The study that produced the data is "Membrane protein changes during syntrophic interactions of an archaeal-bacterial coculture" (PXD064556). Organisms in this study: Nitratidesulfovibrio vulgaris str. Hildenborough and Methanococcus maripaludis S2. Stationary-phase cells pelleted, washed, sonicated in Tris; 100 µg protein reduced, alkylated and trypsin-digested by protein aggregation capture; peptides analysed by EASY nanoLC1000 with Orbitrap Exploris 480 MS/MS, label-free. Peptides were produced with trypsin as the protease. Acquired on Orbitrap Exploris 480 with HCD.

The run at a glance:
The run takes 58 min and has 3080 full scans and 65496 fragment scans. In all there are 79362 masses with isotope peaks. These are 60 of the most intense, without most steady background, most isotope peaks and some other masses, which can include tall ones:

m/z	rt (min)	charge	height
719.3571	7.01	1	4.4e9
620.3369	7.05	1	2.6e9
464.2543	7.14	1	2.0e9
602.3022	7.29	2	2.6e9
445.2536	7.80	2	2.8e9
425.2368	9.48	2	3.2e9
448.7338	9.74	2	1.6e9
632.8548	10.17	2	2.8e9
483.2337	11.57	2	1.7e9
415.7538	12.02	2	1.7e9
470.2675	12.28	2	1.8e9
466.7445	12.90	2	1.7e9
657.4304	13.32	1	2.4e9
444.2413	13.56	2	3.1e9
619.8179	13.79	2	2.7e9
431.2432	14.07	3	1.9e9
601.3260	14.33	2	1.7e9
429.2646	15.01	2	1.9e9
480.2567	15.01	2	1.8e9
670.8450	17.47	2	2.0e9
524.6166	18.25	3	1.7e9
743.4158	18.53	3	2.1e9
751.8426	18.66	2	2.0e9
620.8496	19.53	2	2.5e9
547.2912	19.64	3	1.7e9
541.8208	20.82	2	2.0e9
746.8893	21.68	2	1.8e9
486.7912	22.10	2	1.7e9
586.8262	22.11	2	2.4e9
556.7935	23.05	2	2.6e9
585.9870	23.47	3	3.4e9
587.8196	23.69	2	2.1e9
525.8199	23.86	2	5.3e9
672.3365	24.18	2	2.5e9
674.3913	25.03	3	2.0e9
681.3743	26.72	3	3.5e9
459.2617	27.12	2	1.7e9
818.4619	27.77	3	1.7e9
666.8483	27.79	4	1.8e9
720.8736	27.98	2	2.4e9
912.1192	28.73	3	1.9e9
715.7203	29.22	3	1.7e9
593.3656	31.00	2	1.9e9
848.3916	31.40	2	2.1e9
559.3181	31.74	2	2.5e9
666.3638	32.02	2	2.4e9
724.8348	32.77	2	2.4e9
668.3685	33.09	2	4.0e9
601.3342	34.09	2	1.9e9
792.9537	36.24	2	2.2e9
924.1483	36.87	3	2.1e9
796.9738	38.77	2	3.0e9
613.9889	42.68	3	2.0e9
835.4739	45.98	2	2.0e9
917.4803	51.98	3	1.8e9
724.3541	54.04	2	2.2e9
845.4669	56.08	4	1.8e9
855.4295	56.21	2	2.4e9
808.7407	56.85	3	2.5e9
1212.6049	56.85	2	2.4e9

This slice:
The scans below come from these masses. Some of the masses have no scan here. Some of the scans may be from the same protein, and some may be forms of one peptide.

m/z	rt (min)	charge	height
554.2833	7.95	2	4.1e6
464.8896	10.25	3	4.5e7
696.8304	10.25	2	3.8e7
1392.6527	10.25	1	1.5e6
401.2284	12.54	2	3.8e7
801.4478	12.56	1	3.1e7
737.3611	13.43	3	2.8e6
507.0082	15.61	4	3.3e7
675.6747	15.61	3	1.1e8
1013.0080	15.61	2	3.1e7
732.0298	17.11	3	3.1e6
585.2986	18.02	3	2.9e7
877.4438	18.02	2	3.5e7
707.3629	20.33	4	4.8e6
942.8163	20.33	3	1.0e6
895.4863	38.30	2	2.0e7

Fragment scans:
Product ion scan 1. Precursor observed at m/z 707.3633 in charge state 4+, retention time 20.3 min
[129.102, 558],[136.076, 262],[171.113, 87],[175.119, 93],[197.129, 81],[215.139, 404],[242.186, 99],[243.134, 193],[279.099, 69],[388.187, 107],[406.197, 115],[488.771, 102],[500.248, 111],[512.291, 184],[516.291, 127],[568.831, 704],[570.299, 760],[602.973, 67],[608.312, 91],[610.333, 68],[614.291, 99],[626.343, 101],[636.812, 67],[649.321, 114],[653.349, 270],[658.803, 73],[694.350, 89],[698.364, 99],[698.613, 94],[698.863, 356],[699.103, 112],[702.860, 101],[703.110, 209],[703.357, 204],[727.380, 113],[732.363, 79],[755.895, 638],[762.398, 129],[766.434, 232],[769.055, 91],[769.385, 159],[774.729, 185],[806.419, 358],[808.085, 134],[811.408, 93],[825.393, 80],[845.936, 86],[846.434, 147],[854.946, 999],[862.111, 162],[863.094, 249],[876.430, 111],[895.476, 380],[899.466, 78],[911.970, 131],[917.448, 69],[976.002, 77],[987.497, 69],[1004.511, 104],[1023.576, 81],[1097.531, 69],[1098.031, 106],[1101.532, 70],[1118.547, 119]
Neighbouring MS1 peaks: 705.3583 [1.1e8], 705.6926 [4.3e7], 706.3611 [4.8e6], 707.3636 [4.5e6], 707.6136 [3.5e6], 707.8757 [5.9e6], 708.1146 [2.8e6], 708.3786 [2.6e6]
Top hit: ELYVKNEGANPTGSFKDRGMTVGVTR (confidence 0.99)
Assigned peaks: 136.08 imm Y; 175.12 y_1; 215.14 a_2; 243.13 b_2; 388.19 b_3-H2O; 406.20 b_3; 488.77 y_9(2+); 570.30 y_16(3+); 608.31 b_11(2+); 610.33 y_11(2+); 702.86 prec-H2O(4+); 703.11 prec-NH3(4+); 703.36 prec-NH3(4+) isotope; 727.38 y_13(2+); 732.36 b_20(3+); 755.90 y_14(2+); 774.73 y_22(3+); 806.42 y_15(2+); 845.94 y_16-H2O(2+); 846.43 y_16-NH3(2+); 854.95 y_16(2+); 862.11 y_24(3+); 911.97 y_17(2+); 917.45 b_17-NH3(2+); 976.00 y_19(2+); 1004.51 b_9; 1097.53 y_21(2+); 1098.03 b_20(2+); 1101.53 b_10-NH3; 1118.55 b_10

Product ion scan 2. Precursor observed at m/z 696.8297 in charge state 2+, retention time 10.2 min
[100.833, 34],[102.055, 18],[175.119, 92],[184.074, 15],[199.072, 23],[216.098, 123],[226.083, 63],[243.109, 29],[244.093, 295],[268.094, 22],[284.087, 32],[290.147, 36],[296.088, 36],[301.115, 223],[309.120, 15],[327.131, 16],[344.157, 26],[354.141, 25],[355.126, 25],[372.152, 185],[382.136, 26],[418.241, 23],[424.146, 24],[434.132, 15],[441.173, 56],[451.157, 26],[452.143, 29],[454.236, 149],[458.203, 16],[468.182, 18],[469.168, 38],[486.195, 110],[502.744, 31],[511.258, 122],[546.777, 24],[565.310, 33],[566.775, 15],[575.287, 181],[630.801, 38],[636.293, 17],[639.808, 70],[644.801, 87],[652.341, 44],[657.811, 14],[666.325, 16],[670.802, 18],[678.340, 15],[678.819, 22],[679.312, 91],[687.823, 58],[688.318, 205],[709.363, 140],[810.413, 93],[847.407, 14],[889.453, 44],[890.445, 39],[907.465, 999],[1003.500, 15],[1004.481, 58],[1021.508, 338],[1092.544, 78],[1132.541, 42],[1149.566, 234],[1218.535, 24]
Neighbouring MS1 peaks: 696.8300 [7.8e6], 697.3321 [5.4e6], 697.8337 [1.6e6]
Top hit: NEGANPTGSFKDR (confidence 0.99)
Assigned peaks: 102.06 imm E; 175.12 y_1; 216.10 a_2; 226.08 b_2-H2O; 243.11 internal GAN; 244.09 b_2; 284.09 b_3-NH3; 290.15 y_2; 301.12 b_3; 344.16 a_4; 354.14 b_4-H2O; 355.13 b_4-NH3; 372.15 b_4; 418.24 y_3; 454.24 y_8(2+); 458.20 a_5; 468.18 b_5-H2O; 469.17 b_5-NH3; 486.20 b_5; 502.74 y_9-NH3(2+); 511.26 y_9(2+); 546.78 y_10(2+); 565.31 y_4; 566.78 y_11-NH3(2+); 575.29 y_11(2+); 630.80 y_12-H2O(2+); 639.81 y_12(2+); 652.34 y_5; 687.82 prec-H2O(2+); 688.32 prec-NH3(2+); 709.36 y_6; 810.41 y_7; 889.45 y_8-H2O; 890.45 y_8-NH3; 907.47 y_8; 1003.50 y_9-H2O; 1004.48 y_9-NH3; 1021.51 y_9; 1092.54 y_10; 1132.54 y_11-NH3; 1149.57 y_11; 1218.54 b_12

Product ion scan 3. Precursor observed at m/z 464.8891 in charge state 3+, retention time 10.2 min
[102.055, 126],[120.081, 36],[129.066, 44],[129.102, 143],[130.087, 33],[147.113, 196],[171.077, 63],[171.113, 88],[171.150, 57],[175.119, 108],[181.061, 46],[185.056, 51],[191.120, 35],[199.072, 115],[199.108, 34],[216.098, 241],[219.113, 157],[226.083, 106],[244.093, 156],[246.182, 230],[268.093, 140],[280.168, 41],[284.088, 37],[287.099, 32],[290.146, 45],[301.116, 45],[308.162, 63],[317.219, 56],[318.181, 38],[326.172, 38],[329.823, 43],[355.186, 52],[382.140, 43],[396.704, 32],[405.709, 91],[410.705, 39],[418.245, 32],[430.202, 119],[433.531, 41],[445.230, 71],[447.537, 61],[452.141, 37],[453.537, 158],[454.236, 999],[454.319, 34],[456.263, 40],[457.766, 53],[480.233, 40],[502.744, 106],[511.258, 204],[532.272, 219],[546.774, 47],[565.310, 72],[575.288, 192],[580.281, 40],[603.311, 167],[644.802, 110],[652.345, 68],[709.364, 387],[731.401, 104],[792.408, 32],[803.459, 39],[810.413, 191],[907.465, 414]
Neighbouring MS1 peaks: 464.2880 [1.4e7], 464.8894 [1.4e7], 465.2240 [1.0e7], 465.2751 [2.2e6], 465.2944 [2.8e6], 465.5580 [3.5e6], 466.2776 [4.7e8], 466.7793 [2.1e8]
The same neutral mass as scan 2, in a different charge state and at about the same time. Recurring here: that scan's y_5, y_6, y_7, y_8, y_8(2+), y_9(2+), y_10(2+) and y_11(2+).
Top hit: NEGANPTGSFKDR (confidence 0.99)
Assigned peaks: 102.06 imm E; 120.08 imm F; 129.07 internal GA; 171.11 internal PT-CO; 175.12 y_1; 199.11 internal PT; 216.10 a_2; 226.08 b_2-H2O; 244.09 b_2; 284.09 b_3-NH3; 290.15 y_2; 301.12 b_3; 355.19 y_6(2+); 396.70 y_7-H2O(2+); 405.71 y_7(2+); 418.25 y_3; 445.23 y_8-H2O(2+); 454.24 y_8(2+); 502.74 y_9-NH3(2+); 511.26 y_9(2+); 546.77 y_10(2+); 565.31 y_4; 575.29 y_11(2+); 652.35 y_5; 709.36 y_6; 792.41 y_7-H2O; 810.41 y_7; 907.47 y_8

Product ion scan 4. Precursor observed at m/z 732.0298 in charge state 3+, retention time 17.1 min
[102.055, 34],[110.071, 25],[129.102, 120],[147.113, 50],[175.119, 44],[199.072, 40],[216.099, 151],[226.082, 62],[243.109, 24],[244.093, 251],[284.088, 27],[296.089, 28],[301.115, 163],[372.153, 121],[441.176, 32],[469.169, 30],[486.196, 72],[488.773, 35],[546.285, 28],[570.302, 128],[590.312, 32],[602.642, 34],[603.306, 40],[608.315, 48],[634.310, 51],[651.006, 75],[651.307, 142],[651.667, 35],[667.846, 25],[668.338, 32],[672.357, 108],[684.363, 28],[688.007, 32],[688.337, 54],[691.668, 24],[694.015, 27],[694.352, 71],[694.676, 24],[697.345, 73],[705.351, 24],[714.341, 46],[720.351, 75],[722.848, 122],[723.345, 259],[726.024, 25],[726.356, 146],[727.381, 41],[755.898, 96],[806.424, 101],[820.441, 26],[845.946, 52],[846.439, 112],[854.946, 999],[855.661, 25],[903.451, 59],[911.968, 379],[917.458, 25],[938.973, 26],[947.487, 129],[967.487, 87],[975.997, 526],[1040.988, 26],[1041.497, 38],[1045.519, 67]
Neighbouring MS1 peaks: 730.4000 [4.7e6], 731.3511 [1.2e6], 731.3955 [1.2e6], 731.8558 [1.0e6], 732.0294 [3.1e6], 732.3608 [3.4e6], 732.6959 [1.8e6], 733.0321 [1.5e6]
Relative to scan 1, this peptide measures about 632.36 Da lighter. Shared peaks include that scan's y_1, y_9(2+), y_13(2+), y_14(2+), y_15(2+), y_16(2+), y_17(2+) and y_19(2+). Shifted by that mass: scan 1's b_9 to 372.15 (b_4 here), b_10 to 486.20 (b_5 here).
Top hit: NEGANPTGSFKDRGMTVGVTR (confidence 0.99)
Assigned peaks: 102.06 imm E; 175.12 y_1; 216.10 a_2; 226.08 b_2-H2O; 243.11 internal GAN; 244.09 b_2; 284.09 b_3-NH3; 301.12 b_3; 372.15 b_4; 469.17 b_5-NH3; 486.20 b_5; 488.77 y_9(2+); 546.29 y_10(2+); 694.02 y_20(3+); 726.02 prec-H2O(3+); 726.36 prec-NH3(3+); 727.38 y_13(2+); 755.90 y_14(2+); 806.42 y_15(2+); 820.44 y_8; 845.95 y_16-H2O(2+); 846.44 y_16-NH3(2+); 854.95 y_16(2+); 903.45 y_17-NH3(2+); 911.97 y_17(2+); 938.97 y_18-NH3(2+); 947.49 y_18(2+); 967.49 y_19-NH3(2+); 976.00 y_19(2+)

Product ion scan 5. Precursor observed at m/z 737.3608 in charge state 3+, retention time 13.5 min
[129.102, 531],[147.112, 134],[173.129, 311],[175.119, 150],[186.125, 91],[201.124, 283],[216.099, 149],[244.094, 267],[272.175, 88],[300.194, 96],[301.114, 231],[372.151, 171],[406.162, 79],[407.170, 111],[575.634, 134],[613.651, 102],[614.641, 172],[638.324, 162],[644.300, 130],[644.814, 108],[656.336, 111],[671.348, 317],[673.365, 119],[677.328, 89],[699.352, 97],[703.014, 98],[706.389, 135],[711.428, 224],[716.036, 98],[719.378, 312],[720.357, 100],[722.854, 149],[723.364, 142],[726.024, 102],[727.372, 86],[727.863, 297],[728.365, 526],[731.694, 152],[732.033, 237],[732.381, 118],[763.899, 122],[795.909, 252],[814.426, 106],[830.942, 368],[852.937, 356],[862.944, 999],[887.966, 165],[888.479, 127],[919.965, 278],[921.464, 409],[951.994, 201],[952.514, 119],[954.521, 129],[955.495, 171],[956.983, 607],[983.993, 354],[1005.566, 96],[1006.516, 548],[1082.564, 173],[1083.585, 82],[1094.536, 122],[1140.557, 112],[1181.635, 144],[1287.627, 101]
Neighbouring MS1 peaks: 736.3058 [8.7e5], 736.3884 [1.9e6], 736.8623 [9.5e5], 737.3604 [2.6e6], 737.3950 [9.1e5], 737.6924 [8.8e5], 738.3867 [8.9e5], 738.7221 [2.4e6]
Compared with scan 4, the neutral mass is about 15.99 Da heavier. The peaks in common include scan 4's b_2, b_3, b_4 and y_1. Moved by the same mass, divided by the ion's charge: that scan's y_14(2+) to 763.90, y_15(2+) to 814.43, y_16(2+) to 862.94, y_17(2+) to 919.97, y_18(2+) to 955.50.
Top hit: NEGANPTGSFKDRGM[Oxidation]TVGVTR (confidence 0.90)
Assigned peaks: 175.12 y_1; 216.10 a_2; 244.09 b_2; 301.11 b_3; 372.15 b_4; 656.34 y_19(3+); 731.69 prec-NH3(3+); 732.03 prec-NH3(3+) isotope; 763.90 y_14(2+); 814.43 y_15(2+); 830.94 y_16-CH4SO(2+); 862.94 y_16(2+); 887.97 y_17-CH4SO(2+); 919.97 y_17(2+); 951.99 y_19-CH4SO(2+); 955.50 y_18(2+); 983.99 y_19(2+)

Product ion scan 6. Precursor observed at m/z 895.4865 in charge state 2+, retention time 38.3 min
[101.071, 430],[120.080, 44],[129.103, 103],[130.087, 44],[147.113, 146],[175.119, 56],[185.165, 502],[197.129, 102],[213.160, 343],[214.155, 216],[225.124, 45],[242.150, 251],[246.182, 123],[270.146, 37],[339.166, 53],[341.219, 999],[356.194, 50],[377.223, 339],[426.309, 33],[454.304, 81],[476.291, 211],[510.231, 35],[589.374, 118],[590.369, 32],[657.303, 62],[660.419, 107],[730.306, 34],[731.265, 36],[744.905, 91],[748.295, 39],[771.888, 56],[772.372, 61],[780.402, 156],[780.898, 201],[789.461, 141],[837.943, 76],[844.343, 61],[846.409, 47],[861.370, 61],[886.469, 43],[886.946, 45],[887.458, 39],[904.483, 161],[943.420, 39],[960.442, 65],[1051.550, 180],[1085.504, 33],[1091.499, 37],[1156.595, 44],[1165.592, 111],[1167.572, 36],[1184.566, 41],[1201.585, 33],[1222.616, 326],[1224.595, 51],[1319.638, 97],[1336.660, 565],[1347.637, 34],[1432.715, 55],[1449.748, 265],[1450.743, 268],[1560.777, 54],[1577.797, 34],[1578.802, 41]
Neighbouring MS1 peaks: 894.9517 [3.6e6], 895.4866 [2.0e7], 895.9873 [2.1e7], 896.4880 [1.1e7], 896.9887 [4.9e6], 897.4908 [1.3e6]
Top hit: VIQINGNFDEALVMVK (confidence 0.99)
Assigned peaks: 101.07 imm Q; 120.08 imm F; 129.10 y_1-H2O; 130.09 y_1-NH3; 147.11 y_1; 185.17 a_2; 213.16 b_2; 214.16 internal IQ-CO; 242.15 internal IQ; 246.18 y_2; 341.22 b_3; 356.19 internal QIN; 377.22 y_3; 426.31 a_4; 454.30 b_4; 476.29 y_4; 589.37 y_5; 660.42 y_6; 780.40 y_14-H2O(2+); 780.90 y_14-NH3(2+); 789.46 y_7; 887.46 y_8-NH3; 904.48 y_8; 1051.55 y_9; 1165.59 y_10; 1184.57 b_11-NH3; 1201.59 b_11; 1222.62 y_11; 1319.64 y_12-NH3; 1336.66 y_12; 1432.72 y_13-NH3; 1449.75 y_13; 1450.74 y_13 isotope; 1560.78 y_14-NH3; 1577.80 y_14; 1578.80 y_14 isotope

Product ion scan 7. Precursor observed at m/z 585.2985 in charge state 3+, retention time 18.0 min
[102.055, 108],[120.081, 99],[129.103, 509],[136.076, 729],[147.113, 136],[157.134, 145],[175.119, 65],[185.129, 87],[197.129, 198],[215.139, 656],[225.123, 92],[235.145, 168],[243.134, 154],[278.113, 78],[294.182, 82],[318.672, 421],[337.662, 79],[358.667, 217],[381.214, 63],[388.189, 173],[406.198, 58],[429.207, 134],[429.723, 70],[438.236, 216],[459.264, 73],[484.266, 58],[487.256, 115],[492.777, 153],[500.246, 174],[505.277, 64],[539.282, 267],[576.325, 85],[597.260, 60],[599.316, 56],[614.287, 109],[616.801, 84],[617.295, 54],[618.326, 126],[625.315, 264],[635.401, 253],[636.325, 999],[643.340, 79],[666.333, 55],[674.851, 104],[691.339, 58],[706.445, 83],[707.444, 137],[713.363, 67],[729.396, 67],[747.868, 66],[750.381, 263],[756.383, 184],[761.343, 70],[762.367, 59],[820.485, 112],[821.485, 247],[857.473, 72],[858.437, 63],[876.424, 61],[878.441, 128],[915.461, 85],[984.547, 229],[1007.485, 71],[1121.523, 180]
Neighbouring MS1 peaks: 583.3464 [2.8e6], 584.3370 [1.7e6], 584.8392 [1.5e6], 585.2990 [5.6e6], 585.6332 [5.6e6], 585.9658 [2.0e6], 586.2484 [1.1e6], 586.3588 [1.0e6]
Compared with scan 1, this peptide measures about 1072.55 Da lighter. The peaks in common include scan 1's b_2 and b_3. Moved by the same mass, divided by the ion's charge: that scan's y_16(2+) to 318.67 (y_6(2+) here).
Top hit: ELYVKNEGANPTGSFK (confidence 0.99)
Assigned peaks: 102.06 a_1; 120.08 imm F; 129.10 y_1-H2O; 136.08 imm Y; 147.11 y_1; 215.14 a_2; 225.12 b_2-H2O; 243.13 b_2; 294.18 y_2; 318.67 y_6(2+); 381.21 y_3; 388.19 b_3-H2O; 406.20 b_3; 429.21 internal KNEG; 429.72 b_7-H2O(2+); 438.24 y_4; 487.26 b_4-H2O; 505.28 internal YVKN; 539.28 y_5; 616.80 y_12-NH3(2+); 618.33 y_6-H2O; 625.32 y_12(2+); 666.33 y_13-NH3(2+); 674.85 y_13(2+); 729.40 b_6-H2O; 747.87 y_14-NH3(2+); 750.38 y_7; 756.38 y_14(2+); 858.44 b_7-H2O; 878.44 y_9; 915.46 b_8-H2O; 1007.49 y_10; 1121.52 y_11

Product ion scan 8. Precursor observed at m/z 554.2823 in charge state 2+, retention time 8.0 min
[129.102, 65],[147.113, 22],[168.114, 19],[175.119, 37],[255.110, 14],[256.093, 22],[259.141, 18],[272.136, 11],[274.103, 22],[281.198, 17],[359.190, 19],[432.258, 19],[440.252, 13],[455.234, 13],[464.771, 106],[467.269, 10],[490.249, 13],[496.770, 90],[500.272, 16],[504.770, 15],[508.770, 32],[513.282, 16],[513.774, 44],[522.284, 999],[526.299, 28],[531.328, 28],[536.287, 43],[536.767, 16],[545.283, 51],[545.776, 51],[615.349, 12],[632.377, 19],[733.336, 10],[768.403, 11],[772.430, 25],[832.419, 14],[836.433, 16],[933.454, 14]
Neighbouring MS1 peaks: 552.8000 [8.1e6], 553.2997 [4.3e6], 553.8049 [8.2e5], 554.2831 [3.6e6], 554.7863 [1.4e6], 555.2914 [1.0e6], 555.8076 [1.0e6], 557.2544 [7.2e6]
Top hit: DRGM[Oxidation]TVGVTR (confidence 0.99)
Assigned peaks: 175.12 y_1; 255.11 b_2-NH3; 259.14 y_2-NH3; 272.14 b_2; 432.26 y_4; 464.77 y_9-CH4SO(2+); 496.77 y_9(2+); 522.28 prec-CH4SO(2+); 531.33 y_5; 545.28 prec-H2O(2+); 545.78 prec-NH3(2+); 615.35 y_6-NH3; 632.38 y_6; 733.34 b_7; 768.40 b_8-CH4SO; 772.43 y_8-CH4SO; 836.43 y_8; 933.45 b_9

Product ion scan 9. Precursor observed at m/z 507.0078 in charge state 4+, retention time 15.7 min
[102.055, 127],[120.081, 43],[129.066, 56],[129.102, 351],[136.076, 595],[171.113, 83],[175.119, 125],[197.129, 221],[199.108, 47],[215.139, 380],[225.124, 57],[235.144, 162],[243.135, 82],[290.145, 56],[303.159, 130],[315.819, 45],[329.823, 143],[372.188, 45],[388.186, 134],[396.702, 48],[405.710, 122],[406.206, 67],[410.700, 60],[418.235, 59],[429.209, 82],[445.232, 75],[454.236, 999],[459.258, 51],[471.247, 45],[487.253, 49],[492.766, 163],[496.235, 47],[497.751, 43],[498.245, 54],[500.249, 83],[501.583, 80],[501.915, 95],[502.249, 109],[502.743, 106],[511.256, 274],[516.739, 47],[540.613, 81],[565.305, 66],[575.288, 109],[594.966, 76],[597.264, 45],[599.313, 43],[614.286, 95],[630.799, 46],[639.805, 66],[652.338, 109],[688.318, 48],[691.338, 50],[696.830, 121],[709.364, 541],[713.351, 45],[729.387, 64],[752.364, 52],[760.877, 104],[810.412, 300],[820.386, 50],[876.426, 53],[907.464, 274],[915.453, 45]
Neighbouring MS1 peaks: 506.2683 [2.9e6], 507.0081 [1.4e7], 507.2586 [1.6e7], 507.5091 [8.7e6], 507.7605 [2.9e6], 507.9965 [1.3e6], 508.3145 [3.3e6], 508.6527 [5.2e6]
Against scan 7, the neutral mass is about 271.13 Da heavier. Recurring here: scan 7's b_2. Moved by the same mass: that scan's y_1 to 418.24 (y_3 here), y_2 to 565.31 (y_4 here), y_3 to 652.34 (y_5 here), y_4 to 709.36 (y_6 here), y_5 to 810.41 (y_7 here).
Top hit: ELYVKNEGANPTGSFKDR (confidence 0.99)
Assigned peaks: 102.06 a_1; 120.08 imm F; 129.07 internal GA; 136.08 imm Y; 171.11 internal PT-CO; 175.12 y_1; 199.11 internal PT; 215.14 a_2; 225.12 b_2-H2O; 243.14 b_2; 290.15 y_2; 303.16 y_8(3+); 372.19 internal KNE; 388.19 b_3-H2O; 396.70 y_7-H2O(2+); 405.71 y_7(2+); 418.24 y_3; 429.21 internal KNEG; 445.23 y_8-H2O(2+); 454.24 y_8(2+); 487.25 b_4-H2O; 502.25 y_9-H2O(2+); 502.74 prec-NH3(4+); 511.26 y_9(2+); 540.61 y_15(3+); 565.31 y_4; 575.29 y_11(2+); 594.97 y_16(3+); 630.80 y_12-H2O(2+); 639.81 y_12(2+); 652.34 y_5; 688.32 y_13-NH3(2+); 696.83 y_13(2+); 709.36 y_6; 729.39 b_6-H2O; 752.36 y_14-NH3(2+); 760.88 y_14(2+); 810.41 y_7; 907.46 y_8; 915.45 b_8-H2O

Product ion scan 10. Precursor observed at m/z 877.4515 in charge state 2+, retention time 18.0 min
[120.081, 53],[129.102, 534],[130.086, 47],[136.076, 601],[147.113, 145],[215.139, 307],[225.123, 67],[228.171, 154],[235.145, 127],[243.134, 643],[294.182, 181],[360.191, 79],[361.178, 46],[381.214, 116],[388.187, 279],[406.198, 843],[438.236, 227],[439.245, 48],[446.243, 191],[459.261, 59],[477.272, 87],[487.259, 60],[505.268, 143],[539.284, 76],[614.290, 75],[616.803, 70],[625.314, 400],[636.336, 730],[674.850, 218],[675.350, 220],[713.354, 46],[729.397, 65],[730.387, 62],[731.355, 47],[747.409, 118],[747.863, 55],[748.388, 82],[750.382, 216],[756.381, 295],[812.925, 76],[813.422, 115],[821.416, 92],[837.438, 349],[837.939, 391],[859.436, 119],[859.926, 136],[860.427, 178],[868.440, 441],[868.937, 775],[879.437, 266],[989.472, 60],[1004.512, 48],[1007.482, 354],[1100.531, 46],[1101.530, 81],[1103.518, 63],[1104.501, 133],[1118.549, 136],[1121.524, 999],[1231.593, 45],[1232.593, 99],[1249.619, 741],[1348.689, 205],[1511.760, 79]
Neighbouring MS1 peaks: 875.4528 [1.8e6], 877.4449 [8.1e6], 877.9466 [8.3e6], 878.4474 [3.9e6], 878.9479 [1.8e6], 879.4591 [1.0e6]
Same neutral mass as scan 7, at another charge and at about the same time. The peaks in common include scan 7's y_4, y_5, y_7, y_10, y_11, y_12(2+), y_13(2+) and y_14(2+).
Top hit: ELYVKNEGANPTGSFK (confidence 0.90)
Assigned peaks: 120.08 imm F; 129.10 y_1-H2O; 130.09 y_1-NH3; 136.08 imm Y; 147.11 y_1; 215.14 a_2; 225.12 b_2-H2O; 228.17 internal VK; 243.13 b_2; 294.18 y_2; 381.21 y_3; 388.19 b_3-H2O; 406.20 b_3; 438.24 y_4; 477.27 a_4; 487.26 b_4-H2O; 505.27 b_4; 539.28 y_5; 616.80 y_12-NH3(2+); 625.31 y_12(2+); 636.34 y_6; 674.85 y_13(2+); 675.35 y_13(2+) isotope; 729.40 b_6-H2O; 747.41 b_6; 747.86 y_14-NH3(2+); 750.38 y_7; 756.38 y_14(2+); 812.93 y_15(2+); 813.42 y_15(2+) isotope; 821.42 y_8; 860.43 y_9-H2O; 868.44 prec-H2O(2+); 868.94 prec-NH3(2+); 989.47 y_10-H2O; 1004.51 b_9; 1007.48 y_10; 1100.53 b_10-H2O; 1101.53 b_10-NH3; 1103.52 y_11-H2O; 1104.50 y_11-NH3; 1118.55 b_10; 1121.52 y_11; 1232.59 y_12-NH3; 1249.62 y_12; 1348.69 y_13; 1511.76 y_14

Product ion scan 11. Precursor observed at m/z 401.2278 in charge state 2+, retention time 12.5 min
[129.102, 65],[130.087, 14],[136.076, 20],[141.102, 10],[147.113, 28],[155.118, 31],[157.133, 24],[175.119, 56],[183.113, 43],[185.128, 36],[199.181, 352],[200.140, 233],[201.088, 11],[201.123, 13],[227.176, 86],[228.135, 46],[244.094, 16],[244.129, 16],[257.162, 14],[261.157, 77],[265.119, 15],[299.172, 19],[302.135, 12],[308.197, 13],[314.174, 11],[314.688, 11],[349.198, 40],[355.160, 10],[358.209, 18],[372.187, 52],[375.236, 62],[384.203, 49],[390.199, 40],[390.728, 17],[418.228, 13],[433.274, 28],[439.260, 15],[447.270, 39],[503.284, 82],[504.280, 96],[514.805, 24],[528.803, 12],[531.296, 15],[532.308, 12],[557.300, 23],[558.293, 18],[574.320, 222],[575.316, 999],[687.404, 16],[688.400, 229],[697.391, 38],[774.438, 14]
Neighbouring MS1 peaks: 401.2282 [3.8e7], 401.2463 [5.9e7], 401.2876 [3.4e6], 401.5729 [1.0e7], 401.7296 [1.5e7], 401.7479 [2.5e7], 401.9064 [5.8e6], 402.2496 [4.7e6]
Top hit: NLALENK (confidence 0.98)
Assigned peaks: 129.10 y_1-H2O; 130.09 y_1-NH3; 147.11 y_1; 200.14 a_2; 228.14 b_2; 244.13 y_2-NH3; 261.16 y_2; 299.17 b_3; 314.17 internal ALE; 372.19 y_3-H2O; 390.20 y_3; 503.28 y_4; 574.32 y_5; 687.40 y_6
Probable second peptide in the scan: IIAETVR (2+), giving 175.12 y_1; 227.18 b_2; 375.24 y_3; 504.28 y_4; 575.32 y_5; 688.40 y_6

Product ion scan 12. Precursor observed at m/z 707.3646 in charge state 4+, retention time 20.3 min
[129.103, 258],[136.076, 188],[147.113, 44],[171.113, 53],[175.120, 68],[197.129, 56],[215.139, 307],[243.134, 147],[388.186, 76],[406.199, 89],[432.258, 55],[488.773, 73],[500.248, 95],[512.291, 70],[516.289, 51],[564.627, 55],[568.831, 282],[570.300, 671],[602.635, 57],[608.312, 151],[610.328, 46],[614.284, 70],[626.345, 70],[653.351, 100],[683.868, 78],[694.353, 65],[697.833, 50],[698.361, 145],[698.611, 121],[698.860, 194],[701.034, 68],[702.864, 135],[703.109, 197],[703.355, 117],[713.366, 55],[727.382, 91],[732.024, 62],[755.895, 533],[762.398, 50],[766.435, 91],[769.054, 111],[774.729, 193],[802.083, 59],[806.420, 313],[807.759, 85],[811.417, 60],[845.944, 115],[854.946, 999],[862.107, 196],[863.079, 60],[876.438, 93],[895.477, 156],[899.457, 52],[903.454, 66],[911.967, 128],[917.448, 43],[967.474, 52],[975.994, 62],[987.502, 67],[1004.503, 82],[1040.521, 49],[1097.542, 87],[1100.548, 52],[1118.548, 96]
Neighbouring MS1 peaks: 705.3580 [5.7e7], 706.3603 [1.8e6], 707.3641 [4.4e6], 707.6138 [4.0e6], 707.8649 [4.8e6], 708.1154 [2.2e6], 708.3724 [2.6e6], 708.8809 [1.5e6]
Same precursor as scan 1 and at about the same time. The peaks in common include scan 1's y_15(2+), y_16(2+), y_16(3+), y_17(2+), y_19(2+), y_21(2+), y_22(3+) and y_24(3+).
Top hit: ELYVKNEGANPTGSFKDRGMTVGVTR (confidence 0.99)
Assigned peaks: 136.08 imm Y; 175.12 y_1; 215.14 a_2; 243.13 b_2; 388.19 b_3-H2O; 406.20 b_3; 432.26 y_4; 488.77 y_9(2+); 570.30 y_16(3+); 608.31 b_11(2+); 610.33 y_11(2+); 683.87 y_12(2+); 702.86 prec-H2O(4+); 703.11 prec-NH3(4+); 703.36 prec-NH3(4+) isotope; 727.38 y_13(2+); 732.02 y_21(3+); 755.90 y_14(2+); 774.73 y_22(3+); 806.42 y_15(2+); 807.76 y_23(3+); 845.94 y_16-H2O(2+); 854.95 y_16(2+); 862.11 y_24(3+); 876.44 b_7; 903.45 y_17-NH3(2+); 911.97 y_17(2+); 917.45 b_17-NH3(2+); 967.47 y_19-NH3(2+); 975.99 y_19(2+); 1004.50 b_9; 1040.52 y_20(2+); 1097.54 y_21(2+); 1100.55 b_10-H2O; 1118.55 b_10

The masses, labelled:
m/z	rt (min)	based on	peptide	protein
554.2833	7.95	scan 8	DRGM[Oxidation]TVGVTR	thrC
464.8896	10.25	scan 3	NEGANPTGSFKDR	thrC
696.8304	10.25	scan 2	NEGANPTGSFKDR	thrC
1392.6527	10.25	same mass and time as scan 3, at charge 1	NEGANPTGSFKDR	thrC
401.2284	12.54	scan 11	NLALENK	thrC
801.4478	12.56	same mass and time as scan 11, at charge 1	NLALENK	thrC
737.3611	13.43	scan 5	NEGANPTGSFKDRGM[Oxidation]TVGVTR	thrC
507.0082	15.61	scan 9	ELYVKNEGANPTGSFKDR	thrC
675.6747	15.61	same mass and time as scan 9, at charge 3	ELYVKNEGANPTGSFKDR	thrC
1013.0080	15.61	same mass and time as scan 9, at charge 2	ELYVKNEGANPTGSFKDR	thrC
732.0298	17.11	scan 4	NEGANPTGSFKDRGMTVGVTR	thrC
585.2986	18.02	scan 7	ELYVKNEGANPTGSFK	thrC
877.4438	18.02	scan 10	ELYVKNEGANPTGSFK	thrC
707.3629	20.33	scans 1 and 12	ELYVKNEGANPTGSFKDRGMTVGVTR	thrC
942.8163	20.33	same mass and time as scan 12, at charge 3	ELYVKNEGANPTGSFKDRGMTVGVTR	thrC
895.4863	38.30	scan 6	VIQINGNFDEALVMVK	thrC

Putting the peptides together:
- Scans 1, 2, 3, 4, 5, 6, 7, 8, 9, 10, 11 and 12: 8 peptides of Threonine synthase (thrC, Q6M0Y3). These scans cover residues 91-116 and 172-194 of its 404 residues.